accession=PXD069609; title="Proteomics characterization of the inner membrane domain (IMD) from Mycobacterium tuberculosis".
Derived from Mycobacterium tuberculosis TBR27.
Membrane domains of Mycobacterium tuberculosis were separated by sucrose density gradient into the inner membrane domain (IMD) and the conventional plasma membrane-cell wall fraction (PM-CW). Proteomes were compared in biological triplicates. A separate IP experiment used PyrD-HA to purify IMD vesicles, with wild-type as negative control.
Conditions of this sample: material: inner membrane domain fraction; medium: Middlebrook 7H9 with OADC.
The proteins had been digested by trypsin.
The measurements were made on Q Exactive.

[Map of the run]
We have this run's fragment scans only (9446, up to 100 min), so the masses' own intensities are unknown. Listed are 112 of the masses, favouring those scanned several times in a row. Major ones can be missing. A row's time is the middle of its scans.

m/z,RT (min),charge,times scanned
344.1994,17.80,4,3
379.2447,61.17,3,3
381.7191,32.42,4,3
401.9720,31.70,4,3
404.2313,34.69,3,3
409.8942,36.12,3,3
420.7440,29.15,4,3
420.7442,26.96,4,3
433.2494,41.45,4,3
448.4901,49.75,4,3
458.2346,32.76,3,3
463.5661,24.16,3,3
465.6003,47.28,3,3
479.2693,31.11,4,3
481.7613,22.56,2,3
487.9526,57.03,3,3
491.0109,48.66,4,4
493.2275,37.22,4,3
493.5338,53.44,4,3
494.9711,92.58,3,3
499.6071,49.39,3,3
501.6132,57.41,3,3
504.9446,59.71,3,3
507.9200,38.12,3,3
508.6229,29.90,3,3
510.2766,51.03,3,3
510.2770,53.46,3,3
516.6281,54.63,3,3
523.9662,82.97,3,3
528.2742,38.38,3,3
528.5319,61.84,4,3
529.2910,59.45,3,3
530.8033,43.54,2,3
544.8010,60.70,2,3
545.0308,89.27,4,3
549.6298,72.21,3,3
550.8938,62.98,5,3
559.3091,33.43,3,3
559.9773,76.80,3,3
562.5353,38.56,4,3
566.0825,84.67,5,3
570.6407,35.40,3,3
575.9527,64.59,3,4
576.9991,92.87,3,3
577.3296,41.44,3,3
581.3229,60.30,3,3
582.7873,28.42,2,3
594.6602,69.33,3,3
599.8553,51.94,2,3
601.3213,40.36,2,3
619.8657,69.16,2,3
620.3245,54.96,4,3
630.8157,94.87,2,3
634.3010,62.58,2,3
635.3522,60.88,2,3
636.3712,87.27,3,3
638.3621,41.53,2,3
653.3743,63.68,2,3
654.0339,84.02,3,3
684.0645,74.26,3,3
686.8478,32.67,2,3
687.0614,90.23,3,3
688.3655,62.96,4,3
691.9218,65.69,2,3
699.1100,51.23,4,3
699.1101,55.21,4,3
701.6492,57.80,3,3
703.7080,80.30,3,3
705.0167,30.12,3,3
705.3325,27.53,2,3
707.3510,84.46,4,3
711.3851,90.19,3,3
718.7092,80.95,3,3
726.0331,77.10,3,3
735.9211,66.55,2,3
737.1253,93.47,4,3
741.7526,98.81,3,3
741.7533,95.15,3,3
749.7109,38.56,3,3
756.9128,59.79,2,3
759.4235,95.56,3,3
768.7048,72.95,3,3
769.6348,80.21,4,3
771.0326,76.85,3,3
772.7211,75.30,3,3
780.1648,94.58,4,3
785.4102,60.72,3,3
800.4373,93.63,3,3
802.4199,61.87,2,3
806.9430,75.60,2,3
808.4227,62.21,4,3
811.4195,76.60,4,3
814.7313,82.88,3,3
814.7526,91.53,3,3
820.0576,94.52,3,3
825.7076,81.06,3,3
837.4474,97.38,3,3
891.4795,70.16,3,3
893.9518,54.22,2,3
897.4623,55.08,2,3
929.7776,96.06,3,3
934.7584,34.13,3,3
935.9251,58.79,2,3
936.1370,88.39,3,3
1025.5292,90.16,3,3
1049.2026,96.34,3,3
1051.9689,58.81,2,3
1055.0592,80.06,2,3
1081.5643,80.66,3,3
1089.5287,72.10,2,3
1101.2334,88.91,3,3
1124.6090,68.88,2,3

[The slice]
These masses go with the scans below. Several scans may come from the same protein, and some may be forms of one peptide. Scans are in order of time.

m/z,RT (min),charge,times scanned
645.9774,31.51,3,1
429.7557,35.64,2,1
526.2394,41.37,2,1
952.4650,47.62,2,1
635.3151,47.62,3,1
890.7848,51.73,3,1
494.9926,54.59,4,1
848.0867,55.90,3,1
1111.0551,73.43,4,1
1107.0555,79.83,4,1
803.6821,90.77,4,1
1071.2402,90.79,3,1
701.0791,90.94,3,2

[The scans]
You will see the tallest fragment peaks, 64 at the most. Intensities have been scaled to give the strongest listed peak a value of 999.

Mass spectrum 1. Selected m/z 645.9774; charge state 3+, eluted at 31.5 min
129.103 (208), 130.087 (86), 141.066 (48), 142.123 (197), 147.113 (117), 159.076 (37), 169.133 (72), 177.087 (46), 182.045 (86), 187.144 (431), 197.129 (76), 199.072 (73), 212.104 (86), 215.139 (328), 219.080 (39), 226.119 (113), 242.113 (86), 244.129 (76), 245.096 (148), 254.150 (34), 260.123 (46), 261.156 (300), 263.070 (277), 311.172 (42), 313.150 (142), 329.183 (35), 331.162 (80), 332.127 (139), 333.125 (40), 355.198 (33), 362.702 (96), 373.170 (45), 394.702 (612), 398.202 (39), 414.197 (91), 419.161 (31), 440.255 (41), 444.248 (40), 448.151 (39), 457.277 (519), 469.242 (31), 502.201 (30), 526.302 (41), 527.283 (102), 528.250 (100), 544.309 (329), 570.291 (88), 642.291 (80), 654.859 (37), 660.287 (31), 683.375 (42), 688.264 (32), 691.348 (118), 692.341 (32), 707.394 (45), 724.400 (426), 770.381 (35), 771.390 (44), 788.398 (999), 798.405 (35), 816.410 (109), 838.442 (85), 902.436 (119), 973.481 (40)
Ions assigned:
| m/z | ion |
|---|---|
| 129.103 | y1-H2O |
| 130.087 | y1-NH3 |
| 141.066 | int TG-H2O |
| 147.113 | y1 |
| 159.076 | int TG |
| 187.144 | a2 |
| 197.129 | b2-H2O |
| 212.104 | int NP |
| 215.139 | b2 |
| 219.080 | int M(+15.99)A |
| 242.113 | int TGT-H2O |
| 244.129 | y2-NH3 |
| 245.096 | int PM(+15.99) |
| 254.150 | b3-H2O |
| 260.123 | int TGT |
| 261.156 | y2 |
| 263.070 | int DM(+15.99) |
| 311.172 | int PVN |
| 329.183 | int ATGV |
| 331.162 | int TGTA |
| 332.127 | int PM(+15.99)S |
| 333.125 | int M(+15.99)AN |
| 355.198 | b4-H2O |
| 362.702 | y7-CH4SO++ |
| 373.170 | int TGVD |
| 394.702 | y7++ |
| 398.202 | int SPVN |
| 419.161 | int GVDM(+15.99) |
| 440.255 | y4-NH3 |
| 444.248 | b5 |
| 448.151 | int DM(+15.99)AN |
| 457.277 | y4 |
| 526.302 | y5-H2O |
| 527.283 | b6-H2O |
| 528.250 | int PM(+15.99)SPV |
| 544.309 | y5 |
| 642.291 | int PM(+15.99)SPVN |
| 683.375 | b8-H2O |
| 691.348 | y6 |
| 692.341 | y6 iso1 |
| 724.400 | y7-CH4SO |
| 770.381 | y7-H2O |
| 788.398 | y7 |
| 798.405 | b9-H2O |
| 816.410 | b9 |
| 838.442 | y8-CH4SO |
| 902.436 | y8 |
| 973.481 | y9 |
Assignment: ITGTATGVDM(+15.99)ANPM(+15.99)SPVNK (prob. 0.99)
Protein: Lipoprotein LpqH (lpqH, P9WK61)

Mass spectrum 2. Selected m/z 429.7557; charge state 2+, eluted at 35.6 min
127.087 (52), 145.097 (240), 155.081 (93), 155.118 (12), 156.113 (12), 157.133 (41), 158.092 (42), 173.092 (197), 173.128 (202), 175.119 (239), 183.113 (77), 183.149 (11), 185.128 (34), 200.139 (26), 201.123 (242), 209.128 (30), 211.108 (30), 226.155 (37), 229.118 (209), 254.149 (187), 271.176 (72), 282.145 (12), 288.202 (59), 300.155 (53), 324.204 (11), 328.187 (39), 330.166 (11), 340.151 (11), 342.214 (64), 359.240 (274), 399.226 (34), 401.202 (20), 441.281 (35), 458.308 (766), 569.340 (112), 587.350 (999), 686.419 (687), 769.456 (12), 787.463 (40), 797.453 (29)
Ions assigned:
| m/z | ion |
|---|---|
| 145.097 | a2 |
| 155.081 | b2-H2O |
| 157.133 | int AL-CO |
| 158.092 | y1-NH3 |
| 173.092 | b2 |
| 173.128 | int TV-CO |
| 175.119 | y1 |
| 183.113 | int TV-H2O |
| 185.128 | int AL |
| 201.123 | int TV |
| 229.118 | int LD |
| 254.149 | b3-H2O |
| 271.176 | y2-NH3 |
| 288.202 | y2 |
| 300.155 | int LDA |
| 328.187 | int VLD |
| 342.214 | y3-NH3 |
| 359.240 | y3 |
| 399.226 | int VLDA |
| 569.340 | y5-H2O |
| 587.350 | y5 |
| 686.419 | y6 |
| 769.456 | y7-H2O |
| 787.463 | y7 |
Assignment: ATVLDALR (prob. 0.99)
Protein: Beta-ketoadipyl-CoA thiolase (pcaF_1, A0AA44LL00)

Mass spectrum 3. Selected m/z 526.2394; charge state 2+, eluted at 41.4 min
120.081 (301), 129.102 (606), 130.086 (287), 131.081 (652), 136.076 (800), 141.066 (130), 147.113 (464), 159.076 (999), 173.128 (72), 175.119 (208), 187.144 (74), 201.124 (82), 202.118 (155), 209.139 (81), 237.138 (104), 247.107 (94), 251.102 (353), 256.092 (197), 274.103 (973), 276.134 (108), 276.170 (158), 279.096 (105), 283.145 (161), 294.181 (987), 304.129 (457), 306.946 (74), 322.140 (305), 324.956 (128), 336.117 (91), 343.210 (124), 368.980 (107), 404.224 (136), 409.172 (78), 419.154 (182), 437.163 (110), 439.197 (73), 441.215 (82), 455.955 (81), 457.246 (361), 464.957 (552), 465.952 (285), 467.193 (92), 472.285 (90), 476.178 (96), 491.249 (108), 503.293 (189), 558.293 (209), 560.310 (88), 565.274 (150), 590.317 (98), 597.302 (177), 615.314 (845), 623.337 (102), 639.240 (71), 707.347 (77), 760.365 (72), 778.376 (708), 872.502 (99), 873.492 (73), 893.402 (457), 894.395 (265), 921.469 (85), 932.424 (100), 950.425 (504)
Ions assigned:
| m/z | ion |
|---|---|
| 120.081 | Imm-F |
| 129.102 | y1-H2O |
| 130.086 | y1-NH3 |
| 131.081 | a2 |
| 136.076 | Imm-Y |
| 141.066 | b2-H2O |
| 147.113 | y1 |
| 159.076 | b2 |
| 251.102 | int DY-CO |
| 256.092 | b3-H2O |
| 274.103 | b3 |
| 276.170 | y2-H2O |
| 279.096 | int DY |
| 294.181 | y2 |
| 304.129 | int YGT-H2O |
| 322.140 | int YGT |
| 336.117 | int GDY |
| 409.172 | a4 |
| 419.154 | b4-H2O |
| 437.163 | b4 |
| 457.246 | y3 |
| 476.178 | b5-H2O |
| 558.293 | y4 |
| 597.302 | y5-H2O |
| 615.314 | y5 |
| 760.365 | y6-H2O |
| 778.376 | y6 |
| 893.402 | y7 |
| 894.395 | y7 iso1 |
| 950.425 | y8 |
Assignment: TGDYGTYFK (prob. 0.99)
Protein: Long-chain-fatty-acid--AMP ligase FadD32 (fadD32, O53580)

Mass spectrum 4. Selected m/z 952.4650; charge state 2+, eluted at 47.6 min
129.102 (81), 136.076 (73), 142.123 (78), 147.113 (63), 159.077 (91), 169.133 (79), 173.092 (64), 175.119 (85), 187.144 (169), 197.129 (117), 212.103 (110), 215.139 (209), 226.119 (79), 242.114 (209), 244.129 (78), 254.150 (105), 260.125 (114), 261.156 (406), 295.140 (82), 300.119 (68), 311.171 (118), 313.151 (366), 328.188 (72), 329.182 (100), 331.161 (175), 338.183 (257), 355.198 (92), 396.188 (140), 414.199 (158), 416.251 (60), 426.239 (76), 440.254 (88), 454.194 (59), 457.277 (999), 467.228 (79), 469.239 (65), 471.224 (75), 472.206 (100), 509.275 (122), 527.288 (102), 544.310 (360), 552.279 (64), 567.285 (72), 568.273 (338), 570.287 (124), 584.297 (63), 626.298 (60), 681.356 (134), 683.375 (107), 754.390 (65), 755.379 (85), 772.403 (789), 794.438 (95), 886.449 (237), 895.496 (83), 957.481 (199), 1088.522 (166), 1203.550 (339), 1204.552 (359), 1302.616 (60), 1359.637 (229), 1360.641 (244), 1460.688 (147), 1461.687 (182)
Relative to scan 1, the neutral mass is about 31.99 Da lighter. Shared peaks include that scan's b2, y1, y2, y4 and y5.
Ions assigned:
| m/z | ion |
|---|---|
| 129.102 | y1-H2O |
| 147.113 | y1 |
| 159.077 | int TG |
| 173.092 | int TA |
| 187.144 | a2 |
| 197.129 | b2-H2O |
| 212.103 | int NP |
| 215.139 | b2 |
| 242.114 | int TGT-H2O |
| 244.129 | y2-NH3 |
| 254.150 | b3-H2O |
| 260.125 | int TGT |
| 261.156 | y2 |
| 311.171 | int PVN |
| 329.182 | int ATGV |
| 331.161 | int TGTA |
| 355.198 | b4-H2O |
| 426.239 | b5-H2O |
| 440.254 | y4-NH3 |
| 457.277 | y4 |
| 544.310 | y5 |
| 626.298 | int PMSPVN |
| 683.375 | b8-H2O |
| 754.390 | y7-H2O |
| 755.379 | y7-NH3 |
| 772.403 | y7 |
| 886.449 | y8 |
| 957.481 | y9 |
| 1088.522 | y10 |
| 1203.550 | y11 |
| 1204.552 | y11 iso1 |
| 1302.616 | y12 |
| 1359.637 | y13 |
| 1360.641 | y13 iso1 |
| 1460.688 | y14 |
| 1461.687 | y14 iso1 |
Assignment: ITGTATGVDMANPMSPVNK (prob. 0.99)
Protein: Lipoprotein LpqH (lpqH, P9WK61)

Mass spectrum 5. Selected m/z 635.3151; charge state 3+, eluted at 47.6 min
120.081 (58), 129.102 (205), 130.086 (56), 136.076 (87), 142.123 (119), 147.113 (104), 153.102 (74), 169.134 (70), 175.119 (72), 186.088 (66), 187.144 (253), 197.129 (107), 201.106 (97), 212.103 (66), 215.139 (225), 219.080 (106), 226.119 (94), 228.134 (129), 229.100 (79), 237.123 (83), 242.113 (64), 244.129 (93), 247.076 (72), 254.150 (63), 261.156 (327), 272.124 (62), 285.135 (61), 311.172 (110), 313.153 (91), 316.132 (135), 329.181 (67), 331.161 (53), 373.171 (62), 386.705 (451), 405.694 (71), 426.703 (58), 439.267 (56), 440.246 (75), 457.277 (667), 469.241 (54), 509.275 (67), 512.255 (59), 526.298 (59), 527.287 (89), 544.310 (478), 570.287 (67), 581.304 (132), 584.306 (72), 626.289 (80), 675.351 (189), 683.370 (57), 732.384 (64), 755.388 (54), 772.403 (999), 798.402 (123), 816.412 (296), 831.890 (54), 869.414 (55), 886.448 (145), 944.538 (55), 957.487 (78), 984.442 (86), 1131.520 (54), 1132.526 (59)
The same neutral mass as scan 4, in a different charge state and at about the same time. Recurring here: that scan's b2, y1, y2, y4, y5, y7, y8 and y9.
Ions assigned:
| m/z | ion |
|---|---|
| 129.102 | y1-H2O |
| 130.086 | y1-NH3 |
| 147.113 | y1 |
| 186.088 | int AN |
| 187.144 | a2 |
| 197.129 | b2-H2O |
| 201.106 | int PM-CO |
| 212.103 | int NP |
| 215.139 | b2 |
| 219.080 | int MS |
| 229.100 | int PM |
| 244.129 | y2-NH3 |
| 247.076 | int DM |
| 254.150 | b3-H2O |
| 261.156 | y2 |
| 272.124 | int GVD |
| 311.172 | int PVN |
| 316.132 | int PMS |
| 329.181 | int ATGV |
| 331.161 | int TGTA |
| 373.171 | int TGVD |
| 386.705 | y7++ |
| 439.267 | y4-H2O |
| 440.246 | y4-NH3 |
| 457.277 | y4 |
| 512.255 | int PMSPV |
| 526.298 | y5-H2O |
| 527.287 | b6-H2O |
| 544.310 | y5 |
| 584.306 | b7-H2O |
| 626.289 | int PMSPVN |
| 675.351 | y6 |
| 683.370 | b8-H2O |
| 772.403 | y7 |
| 798.402 | b9-H2O |
| 816.412 | b9 |
| 869.414 | y8-NH3 |
| 886.448 | y8 |
| 957.487 | y9 |
| 1132.526 | b12 |
Assignment: ITGTATGVDMANPMSPVNK (prob. 0.99)
Protein: Lipoprotein LpqH (lpqH, P9WK61)

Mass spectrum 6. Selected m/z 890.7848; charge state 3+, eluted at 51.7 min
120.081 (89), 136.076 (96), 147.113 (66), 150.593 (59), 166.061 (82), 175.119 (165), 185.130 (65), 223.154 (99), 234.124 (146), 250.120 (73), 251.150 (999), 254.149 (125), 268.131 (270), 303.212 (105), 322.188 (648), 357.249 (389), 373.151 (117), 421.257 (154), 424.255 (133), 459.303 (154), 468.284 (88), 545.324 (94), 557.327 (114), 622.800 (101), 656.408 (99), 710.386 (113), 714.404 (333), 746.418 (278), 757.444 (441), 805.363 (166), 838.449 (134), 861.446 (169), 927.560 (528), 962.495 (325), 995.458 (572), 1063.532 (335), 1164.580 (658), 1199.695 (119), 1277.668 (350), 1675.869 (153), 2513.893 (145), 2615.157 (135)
Ions assigned:
| m/z | ion |
|---|---|
| 147.113 | y1 |
| 223.154 | a2 |
| 251.150 | b2 |
| 303.212 | y2 |
| 322.188 | b3 |
| 421.257 | b4 |
| 459.303 | y4 |
| 746.418 | y7 |
| 838.449 | y16++ |
| 861.446 | y8 |
| 962.495 | y9 |
| 995.458 | b9 |
| 1063.532 | y10 |
| 1164.580 | y11 |
| 1277.668 | y12 |
| 1675.869 | y16 |
Assignment: LHAVLDDC(+57.02)APSTILTTTDSAEGVRK (prob. 0.99)
Protein: Long-chain-fatty-acid--AMP ligase FadD32 (fadD32, O53580)

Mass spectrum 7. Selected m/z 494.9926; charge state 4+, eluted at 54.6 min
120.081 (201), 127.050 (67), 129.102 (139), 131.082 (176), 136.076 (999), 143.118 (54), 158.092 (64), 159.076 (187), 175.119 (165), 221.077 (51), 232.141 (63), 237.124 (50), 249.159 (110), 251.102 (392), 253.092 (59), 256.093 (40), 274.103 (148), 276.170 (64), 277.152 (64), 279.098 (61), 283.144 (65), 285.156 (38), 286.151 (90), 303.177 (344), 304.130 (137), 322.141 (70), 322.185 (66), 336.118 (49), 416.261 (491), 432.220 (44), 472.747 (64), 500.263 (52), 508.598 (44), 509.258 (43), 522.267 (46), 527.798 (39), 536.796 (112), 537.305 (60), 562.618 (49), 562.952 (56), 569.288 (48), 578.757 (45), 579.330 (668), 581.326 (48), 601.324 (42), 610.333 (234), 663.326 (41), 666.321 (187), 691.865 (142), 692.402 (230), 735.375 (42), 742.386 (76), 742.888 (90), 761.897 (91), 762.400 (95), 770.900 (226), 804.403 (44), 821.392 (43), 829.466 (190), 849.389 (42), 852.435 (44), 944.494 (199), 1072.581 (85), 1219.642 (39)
Against scan 3, the neutral mass is about 925.48 Da heavier. Shared peaks include that scan's b2 and b3. Moved by the same mass: that scan's y1 to 1072.581 (y9 here), y2 to 1219.642 (y10 here).
Ions assigned:
| m/z | ion |
|---|---|
| 120.081 | Imm-F |
| 131.082 | a2 |
| 136.076 | Imm-Y |
| 158.092 | y1-NH3 |
| 159.076 | b2 |
| 175.119 | y1 |
| 232.141 | y2 |
| 249.159 | int LY-CO |
| 251.102 | int DY-CO |
| 253.092 | int DH |
| 256.093 | b3-H2O |
| 274.103 | b3 |
| 276.170 | int FK |
| 277.152 | int LY |
| 279.098 | int DY |
| 286.151 | y3-NH3 |
| 303.177 | y3 |
| 304.130 | int YGT-H2O |
| 322.141 | int YGT |
| 336.118 | int GDY |
| 416.261 | y4 |
| 472.747 | y8++ |
| 527.798 | y9-H2O++ |
| 536.796 | y9++ |
| 537.305 | y9++ iso1 |
| 579.330 | y5 |
| 601.324 | y10-H2O++ |
| 610.333 | y10++ |
| 691.865 | y11++ |
| 692.402 | y6 |
| 742.386 | y12++ |
| 742.888 | y12++ iso1 |
| 761.897 | y13-H2O++ |
| 762.400 | y13-H2O++ iso1 |
| 770.900 | y13++ |
| 829.466 | y7 |
| 852.435 | y14++ |
| 944.494 | y8 |
| 1072.581 | y9 |
| 1219.642 | y10 |
Assignment: TGDYGTYFKDHLYIAGR (prob. 0.99)
Protein: Long-chain-fatty-acid--AMP ligase FadD32 (fadD32, O53580)

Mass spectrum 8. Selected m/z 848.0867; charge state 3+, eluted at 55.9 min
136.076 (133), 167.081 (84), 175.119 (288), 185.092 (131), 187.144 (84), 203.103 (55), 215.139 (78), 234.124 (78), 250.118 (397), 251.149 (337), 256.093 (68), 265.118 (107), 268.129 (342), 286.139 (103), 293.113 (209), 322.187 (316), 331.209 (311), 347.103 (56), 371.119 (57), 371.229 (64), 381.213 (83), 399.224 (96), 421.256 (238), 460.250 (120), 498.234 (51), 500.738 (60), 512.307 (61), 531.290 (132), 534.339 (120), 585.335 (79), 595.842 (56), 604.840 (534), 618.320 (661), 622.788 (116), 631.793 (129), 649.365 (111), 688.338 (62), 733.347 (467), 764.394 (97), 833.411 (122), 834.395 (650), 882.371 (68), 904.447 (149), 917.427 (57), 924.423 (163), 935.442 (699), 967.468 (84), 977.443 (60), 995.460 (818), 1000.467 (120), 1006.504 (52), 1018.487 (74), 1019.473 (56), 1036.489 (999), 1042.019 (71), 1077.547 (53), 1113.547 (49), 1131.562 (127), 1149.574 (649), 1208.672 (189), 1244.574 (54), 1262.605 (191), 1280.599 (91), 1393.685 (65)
Against scan 6, this peptide measures about 128.09 Da lighter. The peaks in common include scan 6's b2, b3, b4 and b9. Moved by the same mass: that scan's y2 to 175.119 (y1 here), y4 to 331.209 (y3 here), y7 to 618.320 (y6 here), y8 to 733.347 (y7 here), y9 to 834.395 (y8 here).
Ions assigned:
| m/z | ion |
|---|---|
| 167.081 | int PS-H2O |
| 175.119 | y1 |
| 185.092 | int PS |
| 187.144 | int TI-CO |
| 203.103 | int TT |
| 215.139 | int TI |
| 251.149 | b2 |
| 268.129 | int PST-H2O |
| 286.139 | int PST |
| 322.187 | b3 |
| 331.209 | y3 |
| 347.103 | int DC(+57.02)A |
| 399.224 | int AVLD |
| 421.256 | b4 |
| 460.250 | y4 |
| 498.234 | b9++ |
| 512.307 | int PSTIL |
| 531.290 | y5 |
| 534.339 | b5 |
| 618.320 | y6 |
| 631.793 | b12-H2O++ |
| 649.365 | b6 |
| 688.338 | b13-H2O++ |
| 733.347 | y7 |
| 764.394 | b7 |
| 834.395 | y8 |
| 917.427 | y9-H2O |
| 924.423 | b8 |
| 935.442 | y9 |
| 967.468 | a9 |
| 977.443 | b9-H2O |
| 995.460 | b9 |
| 1018.487 | y10-H2O |
| 1019.473 | y10-H2O iso1 |
| 1036.489 | y10 |
| 1131.562 | y11-H2O |
| 1149.574 | y11 |
| 1280.599 | b12 |
| 1393.685 | b13 |
Assignment: LHAVLDDC(+57.02)APSTILTTTDSAEGVR (prob. 0.99)
Protein: Long-chain-fatty-acid--AMP ligase FadD32 (fadD32, O53580)

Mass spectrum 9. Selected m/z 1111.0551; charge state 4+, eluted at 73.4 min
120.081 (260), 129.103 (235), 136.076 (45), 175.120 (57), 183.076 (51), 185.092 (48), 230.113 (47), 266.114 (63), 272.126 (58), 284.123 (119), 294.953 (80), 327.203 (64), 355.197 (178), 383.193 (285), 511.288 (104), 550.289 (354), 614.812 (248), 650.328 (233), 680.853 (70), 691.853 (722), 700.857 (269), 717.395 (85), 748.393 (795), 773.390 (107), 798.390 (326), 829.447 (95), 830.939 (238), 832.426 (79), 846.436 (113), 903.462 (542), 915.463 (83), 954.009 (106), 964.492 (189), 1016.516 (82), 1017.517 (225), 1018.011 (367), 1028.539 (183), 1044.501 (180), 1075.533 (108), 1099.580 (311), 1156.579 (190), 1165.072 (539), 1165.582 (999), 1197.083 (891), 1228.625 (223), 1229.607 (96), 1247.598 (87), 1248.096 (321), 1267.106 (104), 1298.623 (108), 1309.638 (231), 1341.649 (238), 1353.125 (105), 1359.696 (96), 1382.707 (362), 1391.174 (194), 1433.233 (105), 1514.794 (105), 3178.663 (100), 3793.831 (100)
Ions assigned:
| m/z | ion |
|---|---|
| 120.081 | Imm-F |
| 136.076 | Imm-Y |
| 175.120 | y1 |
| 185.092 | a2 |
| 266.114 | b3-H2O |
| 272.126 | int AEA |
| 284.123 | b3 |
| 355.197 | a4 |
| 383.193 | b4 |
| 511.288 | b5 |
| 550.289 | b11++ |
| 614.812 | b12++ |
| 650.328 | b13++ |
| 691.853 | b14-H2O++ |
| 700.857 | b14++ |
| 748.393 | b15-H2O++ |
| 773.390 | y6 |
| 798.390 | y20+++ |
| 830.939 | b16++ |
| 846.436 | y14-NH3++ |
| 903.462 | y15++ |
| 915.463 | b9 |
| 1016.516 | b20-NH3++ |
| 1017.517 | y17++ |
| 1018.011 | y17++ iso1 |
| 1028.539 | b10 |
| 1044.501 | y8 |
| 1099.580 | b11 |
| 1165.072 | y20-CH4SO++ |
| 1165.582 | y20-CH4SO++ iso1 |
| 1197.083 | y20++ |
| 1228.625 | b12 |
| 1247.598 | y21++ |
| 1309.638 | b25-H2O++ |
| 1341.649 | y23++ |
| 1382.707 | b14-H2O |
| 1391.174 | y24++ |
| 1514.794 | b29-H2O++ |
Assignment: (-17.03)-QTAVKPSYGLAEATLFVSTTPM(+15.99)DEVPTVIHVDRDELNNQR (prob. 0.90)
Protein: Long-chain-fatty-acid--AMP ligase FadD32 (fadD32, O53580)

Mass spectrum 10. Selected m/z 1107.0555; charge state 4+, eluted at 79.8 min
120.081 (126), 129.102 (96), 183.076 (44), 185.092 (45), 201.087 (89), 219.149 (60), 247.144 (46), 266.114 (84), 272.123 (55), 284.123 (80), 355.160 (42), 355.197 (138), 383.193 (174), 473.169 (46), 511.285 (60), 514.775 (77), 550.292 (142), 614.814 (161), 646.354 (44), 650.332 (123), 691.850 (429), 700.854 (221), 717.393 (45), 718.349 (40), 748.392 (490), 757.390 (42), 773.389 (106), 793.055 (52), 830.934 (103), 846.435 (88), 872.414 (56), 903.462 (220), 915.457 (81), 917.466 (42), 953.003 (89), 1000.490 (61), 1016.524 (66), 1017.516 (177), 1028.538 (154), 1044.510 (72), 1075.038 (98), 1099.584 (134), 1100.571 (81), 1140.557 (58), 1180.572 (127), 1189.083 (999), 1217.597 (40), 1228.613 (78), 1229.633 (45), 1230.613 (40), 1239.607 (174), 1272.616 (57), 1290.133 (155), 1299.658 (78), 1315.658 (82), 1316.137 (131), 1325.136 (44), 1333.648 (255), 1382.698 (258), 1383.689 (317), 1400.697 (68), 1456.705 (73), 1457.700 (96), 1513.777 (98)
Against scan 9, the neutral mass is about 16.00 Da lighter. The peaks in common include that scan's b12++, b13++, b14++, b16++, y6, y8, y15++ and y17++. Shifted by that mass, divided by the ion's charge: that scan's y20++ to 1189.083, y20+++ to 793.055, y21++ to 1239.607, y23++ to 1333.648.
Ions assigned:
| m/z | ion |
|---|---|
| 120.081 | Imm-F |
| 183.076 | int AE-H2O |
| 185.092 | a2 |
| 201.087 | int AE |
| 247.144 | b5-H2O++ |
| 266.114 | b3-H2O |
| 272.123 | int AEA |
| 284.123 | b3 |
| 355.197 | a4 |
| 383.193 | b4 |
| 473.169 | int PMDE |
| 511.285 | b5 |
| 514.775 | b10++ |
| 550.292 | b11++ |
| 614.814 | b12++ |
| 650.332 | b13++ |
| 691.850 | b14-H2O++ |
| 700.854 | b14++ |
| 748.392 | b15-H2O++ |
| 757.390 | b15++ |
| 773.389 | y6 |
| 793.055 | y20+++ |
| 830.934 | b16++ |
| 846.435 | y14-NH3++ |
| 903.462 | y15++ |
| 915.457 | b9 |
| 953.003 | y16++ |
| 1016.524 | b20-NH3++ |
| 1017.516 | y17++ |
| 1028.538 | b10 |
| 1044.510 | y8 |
| 1075.038 | y18++ |
| 1099.584 | b11 |
| 1100.571 | b11 iso1 |
| 1140.557 | y19++ |
| 1180.572 | y20-NH3++ |
| 1189.083 | y20++ |
| 1228.613 | b12 |
| 1229.633 | b12 iso1 |
| 1230.613 | y21-H2O++ |
| 1239.607 | y21++ |
| 1290.133 | y22++ |
| 1299.658 | b13 |
| 1325.136 | y23-NH3++ |
| 1333.648 | y23++ |
| 1382.698 | b14-H2O |
| 1383.689 | b14-NH3 |
| 1400.697 | b14 |
| 1456.705 | y25++ |
| 1513.777 | b15 |
Assignment: (-17.03)-QTAVKPSYGLAEATLFVSTTPMDEVPTVIHVDRDELNNQR (prob. 0.99)
Protein: Long-chain-fatty-acid--AMP ligase FadD32 (fadD32, O53580)

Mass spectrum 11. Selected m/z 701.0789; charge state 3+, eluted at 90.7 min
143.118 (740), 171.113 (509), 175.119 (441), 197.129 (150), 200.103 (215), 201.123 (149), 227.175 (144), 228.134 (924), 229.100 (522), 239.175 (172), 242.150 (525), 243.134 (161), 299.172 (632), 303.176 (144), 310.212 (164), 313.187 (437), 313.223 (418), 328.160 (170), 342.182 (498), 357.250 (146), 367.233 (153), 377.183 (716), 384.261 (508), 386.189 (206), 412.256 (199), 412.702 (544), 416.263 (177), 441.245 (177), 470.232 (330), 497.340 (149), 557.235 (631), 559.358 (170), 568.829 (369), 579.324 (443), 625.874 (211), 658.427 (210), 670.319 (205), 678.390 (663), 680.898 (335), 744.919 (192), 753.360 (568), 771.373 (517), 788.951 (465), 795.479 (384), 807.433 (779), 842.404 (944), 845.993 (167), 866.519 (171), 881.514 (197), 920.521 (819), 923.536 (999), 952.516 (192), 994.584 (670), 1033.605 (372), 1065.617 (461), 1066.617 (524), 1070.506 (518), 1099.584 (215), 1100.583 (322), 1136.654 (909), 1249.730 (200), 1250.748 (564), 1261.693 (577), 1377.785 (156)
Ions assigned:
| m/z | ion |
|---|---|
| 143.118 | a2 |
| 171.113 | b2 |
| 175.119 | y1 |
| 200.103 | int AAG |
| 228.134 | b3 |
| 242.150 | int GLA |
| 313.187 | int IAQ |
| 328.160 | int AQQ |
| 384.261 | a5 |
| 412.256 | b5 |
| 441.245 | int IAQQ |
| 559.358 | y5 |
| 568.829 | y12++ |
| 658.427 | y6 |
| 680.898 | y14-NH3++ |
| 744.919 | y15-NH3++ |
| 788.951 | y16++ |
| 795.479 | y7 |
| 866.519 | y8 |
| 923.536 | y9 |
| 994.584 | y10 |
| 1065.617 | y11 |
| 1066.617 | y11 iso1 |
| 1136.654 | y12 |
| 1249.730 | y13 |
| 1377.785 | y14 |
Assignment: GIGLAIAQQLAAAGAHVVLTAR (prob. 0.99)
Protein: Short-chain dehydrogenase/reductase (fabG_5, A0A0U0SS07)

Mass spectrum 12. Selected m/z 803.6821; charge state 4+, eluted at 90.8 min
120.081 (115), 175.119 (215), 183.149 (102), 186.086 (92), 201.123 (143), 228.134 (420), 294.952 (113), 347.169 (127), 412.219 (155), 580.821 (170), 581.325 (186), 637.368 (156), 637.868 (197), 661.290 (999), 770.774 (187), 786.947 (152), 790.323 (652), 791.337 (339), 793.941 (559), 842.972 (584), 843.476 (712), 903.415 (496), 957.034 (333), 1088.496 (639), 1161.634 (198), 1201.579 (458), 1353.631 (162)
Ions assigned:
| m/z | ion |
|---|---|
| 175.119 | y1 |
| 183.149 | a2 |
| 186.086 | int NA |
| 228.134 | int VQ |
| 347.169 | y3 |
| 412.219 | int PTNV |
| 580.821 | b11++ |
| 581.325 | b11++ iso1 |
| 637.368 | b12++ |
| 637.868 | b12++ iso1 |
| 661.290 | y6 |
| 842.972 | b16++ |
| 843.476 | b16++ iso1 |
| 903.415 | y8 |
| 1088.496 | y10 |
| 1201.579 | y11 |
Assignment: IPSGVQITHLNLPTNVVQVLNALEGQEGDR (prob. 0.90)
Protein: Long-chain-fatty-acid--AMP ligase FadD32 (fadD32, O53580)

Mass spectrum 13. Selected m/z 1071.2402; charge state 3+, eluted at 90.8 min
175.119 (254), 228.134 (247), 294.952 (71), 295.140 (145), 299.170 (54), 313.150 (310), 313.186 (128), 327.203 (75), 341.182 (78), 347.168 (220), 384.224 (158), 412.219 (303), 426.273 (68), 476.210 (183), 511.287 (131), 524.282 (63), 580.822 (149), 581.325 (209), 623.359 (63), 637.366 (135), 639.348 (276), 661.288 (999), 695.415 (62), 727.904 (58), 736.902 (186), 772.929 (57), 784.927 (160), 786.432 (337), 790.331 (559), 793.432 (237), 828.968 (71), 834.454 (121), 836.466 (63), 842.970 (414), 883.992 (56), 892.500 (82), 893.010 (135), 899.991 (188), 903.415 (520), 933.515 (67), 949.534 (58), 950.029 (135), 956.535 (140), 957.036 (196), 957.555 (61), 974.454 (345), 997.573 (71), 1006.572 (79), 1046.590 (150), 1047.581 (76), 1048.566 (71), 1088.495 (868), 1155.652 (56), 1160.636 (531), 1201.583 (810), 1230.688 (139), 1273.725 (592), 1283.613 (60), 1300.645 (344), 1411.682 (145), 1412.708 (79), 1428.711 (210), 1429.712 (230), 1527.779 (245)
The same neutral mass as scan 12, at another charge and at about the same time. Shared peaks include that scan's b12++, b16++, y1, y3, y6, y8, y10 and y11.
Ions assigned:
| m/z | ion |
|---|---|
| 175.119 | y1 |
| 228.134 | int VQ |
| 295.140 | int PTN-H2O |
| 299.170 | int LNA |
| 313.150 | int PTN |
| 313.186 | int NVV |
| 327.203 | int VVQ |
| 341.182 | int PSGV |
| 347.168 | y3 |
| 412.219 | int PTNV |
| 426.273 | int VVQV |
| 476.210 | y4 |
| 511.287 | int PTNVV |
| 580.822 | b11++ |
| 581.325 | b11++ iso1 |
| 637.366 | b12++ |
| 639.348 | int PTNVVQ |
| 661.288 | y6 |
| 695.415 | b7 |
| 727.904 | b14-NH3++ |
| 784.927 | b15-NH3++ |
| 790.331 | y7 |
| 793.432 | b15++ |
| 834.454 | b16-NH3++ |
| 842.970 | b16++ |
| 883.992 | b17-NH3++ |
| 892.500 | b17++ |
| 893.010 | b17++ iso1 |
| 903.415 | y8 |
| 933.515 | b9 |
| 956.535 | b18++ |
| 957.036 | b18++ iso1 |
| 974.454 | y9 |
| 1046.590 | b10 |
| 1047.581 | b10 iso1 |
| 1088.495 | y10 |
| 1160.636 | b11 |
| 1201.583 | y11 |
| 1273.725 | b12 |
| 1283.613 | y12-NH3 |
| 1300.645 | y12 |
| 1411.682 | y13-NH3 |
| 1412.708 | y13-NH3 iso1 |
| 1428.711 | y13 |
| 1429.712 | y13 iso1 |
| 1527.779 | y14 |
Assignment: IPSGVQITHLNLPTNVVQVLNALEGQEGDR (prob. 0.99)
Protein: Long-chain-fatty-acid--AMP ligase FadD32 (fadD32, O53580)

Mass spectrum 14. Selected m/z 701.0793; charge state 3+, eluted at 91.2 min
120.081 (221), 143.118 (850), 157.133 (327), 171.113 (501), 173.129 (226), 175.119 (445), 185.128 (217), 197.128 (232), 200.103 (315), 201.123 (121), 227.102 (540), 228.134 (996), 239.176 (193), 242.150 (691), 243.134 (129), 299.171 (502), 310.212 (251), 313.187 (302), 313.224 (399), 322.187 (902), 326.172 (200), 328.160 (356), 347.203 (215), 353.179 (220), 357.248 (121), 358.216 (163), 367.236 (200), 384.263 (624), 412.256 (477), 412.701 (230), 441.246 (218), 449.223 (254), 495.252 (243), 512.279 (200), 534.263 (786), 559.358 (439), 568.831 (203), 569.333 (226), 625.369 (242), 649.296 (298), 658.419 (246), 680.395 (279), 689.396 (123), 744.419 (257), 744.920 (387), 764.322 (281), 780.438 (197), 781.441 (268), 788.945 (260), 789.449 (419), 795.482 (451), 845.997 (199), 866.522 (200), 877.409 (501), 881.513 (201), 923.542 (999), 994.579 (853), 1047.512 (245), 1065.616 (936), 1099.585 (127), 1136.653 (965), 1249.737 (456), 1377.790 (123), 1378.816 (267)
The same precursor as scan 11. Shared peaks include that scan's y9, y10, y11, y12, y12++, y13, y14 and y16++.
Ions assigned:
| m/z | ion |
|---|---|
| 143.118 | a2 |
| 157.133 | int LA-CO |
| 171.113 | b2 |
| 175.119 | y1 |
| 185.128 | int LA |
| 200.103 | int AQ |
| 228.134 | b3 |
| 242.150 | int QL |
| 313.187 | int IAQ |
| 328.160 | int AQQ |
| 347.203 | y3 |
| 384.263 | a5 |
| 412.256 | b5 |
| 441.246 | int IAQQ |
| 559.358 | y5 |
| 568.831 | y12++ |
| 569.333 | y12++ iso1 |
| 625.369 | y13++ |
| 658.419 | y6 |
| 680.395 | y14-H2O++ |
| 689.396 | y14++ |
| 744.419 | y15-H2O++ |
| 744.920 | y15-NH3++ |
| 780.438 | y16-NH3++ |
| 788.945 | y16++ |
| 789.449 | y16++ iso1 |
| 795.482 | y7 |
| 866.522 | y8 |
| 923.542 | y9 |
| 994.579 | y10 |
| 1065.616 | y11 |
| 1136.653 | y12 |
| 1249.737 | y13 |
| 1377.790 | y14 |
Assignment: GIGLAIAQQLAAAGAHVVLTAR (prob. 0.99)
Protein: Short-chain dehydrogenase/reductase (fabG_5, A0A0U0SS07)

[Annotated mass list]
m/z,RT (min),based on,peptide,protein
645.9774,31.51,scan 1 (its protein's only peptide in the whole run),ITGTATGVDM(+15.99)ANPM(+15.99)SPVNK,lpqH (rests on one peptide)
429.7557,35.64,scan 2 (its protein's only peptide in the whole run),ATVLDALR,Beta-ketoadipyl-CoA thiolase (A0AA44LL00) (rests on one peptide)
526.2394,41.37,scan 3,TGDYGTYFK,fadD32
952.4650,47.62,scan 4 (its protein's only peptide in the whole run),ITGTATGVDMANPMSPVNK,lpqH (rests on one peptide)
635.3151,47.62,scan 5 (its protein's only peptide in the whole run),ITGTATGVDMANPMSPVNK,lpqH (rests on one peptide)
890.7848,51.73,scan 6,LHAVLDDC(+57.02)APSTILTTTDSAEGVRK,fadD32
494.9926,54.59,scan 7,TGDYGTYFKDHLYIAGR,fadD32
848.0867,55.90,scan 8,LHAVLDDC(+57.02)APSTILTTTDSAEGVR,fadD32
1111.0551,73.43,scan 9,(-17.03)-QTAVKPSYGLAEATLFVSTTPM(+15.99)DEVPTVIHVDRDELNNQR,fadD32
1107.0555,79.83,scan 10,(-17.03)-QTAVKPSYGLAEATLFVSTTPMDEVPTVIHVDRDELNNQR,fadD32
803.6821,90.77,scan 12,IPSGVQITHLNLPTNVVQVLNALEGQEGDR,fadD32
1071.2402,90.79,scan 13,IPSGVQITHLNLPTNVVQVLNALEGQEGDR,fadD32
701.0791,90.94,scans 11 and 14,GIGLAIAQQLAAAGAHVVLTAR,Short-chain dehydrogenase/reductase (A0A0U0SS07)

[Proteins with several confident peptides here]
- Scans 3, 6, 7, 8, 9, 10, 12 and 13: 6 peptides of Long-chain-fatty-acid--AMP ligase FadD32 (fadD32, O53580). These scans cover residues 127-151, 200-229, 343-382 and 474-490 of its 637 residues.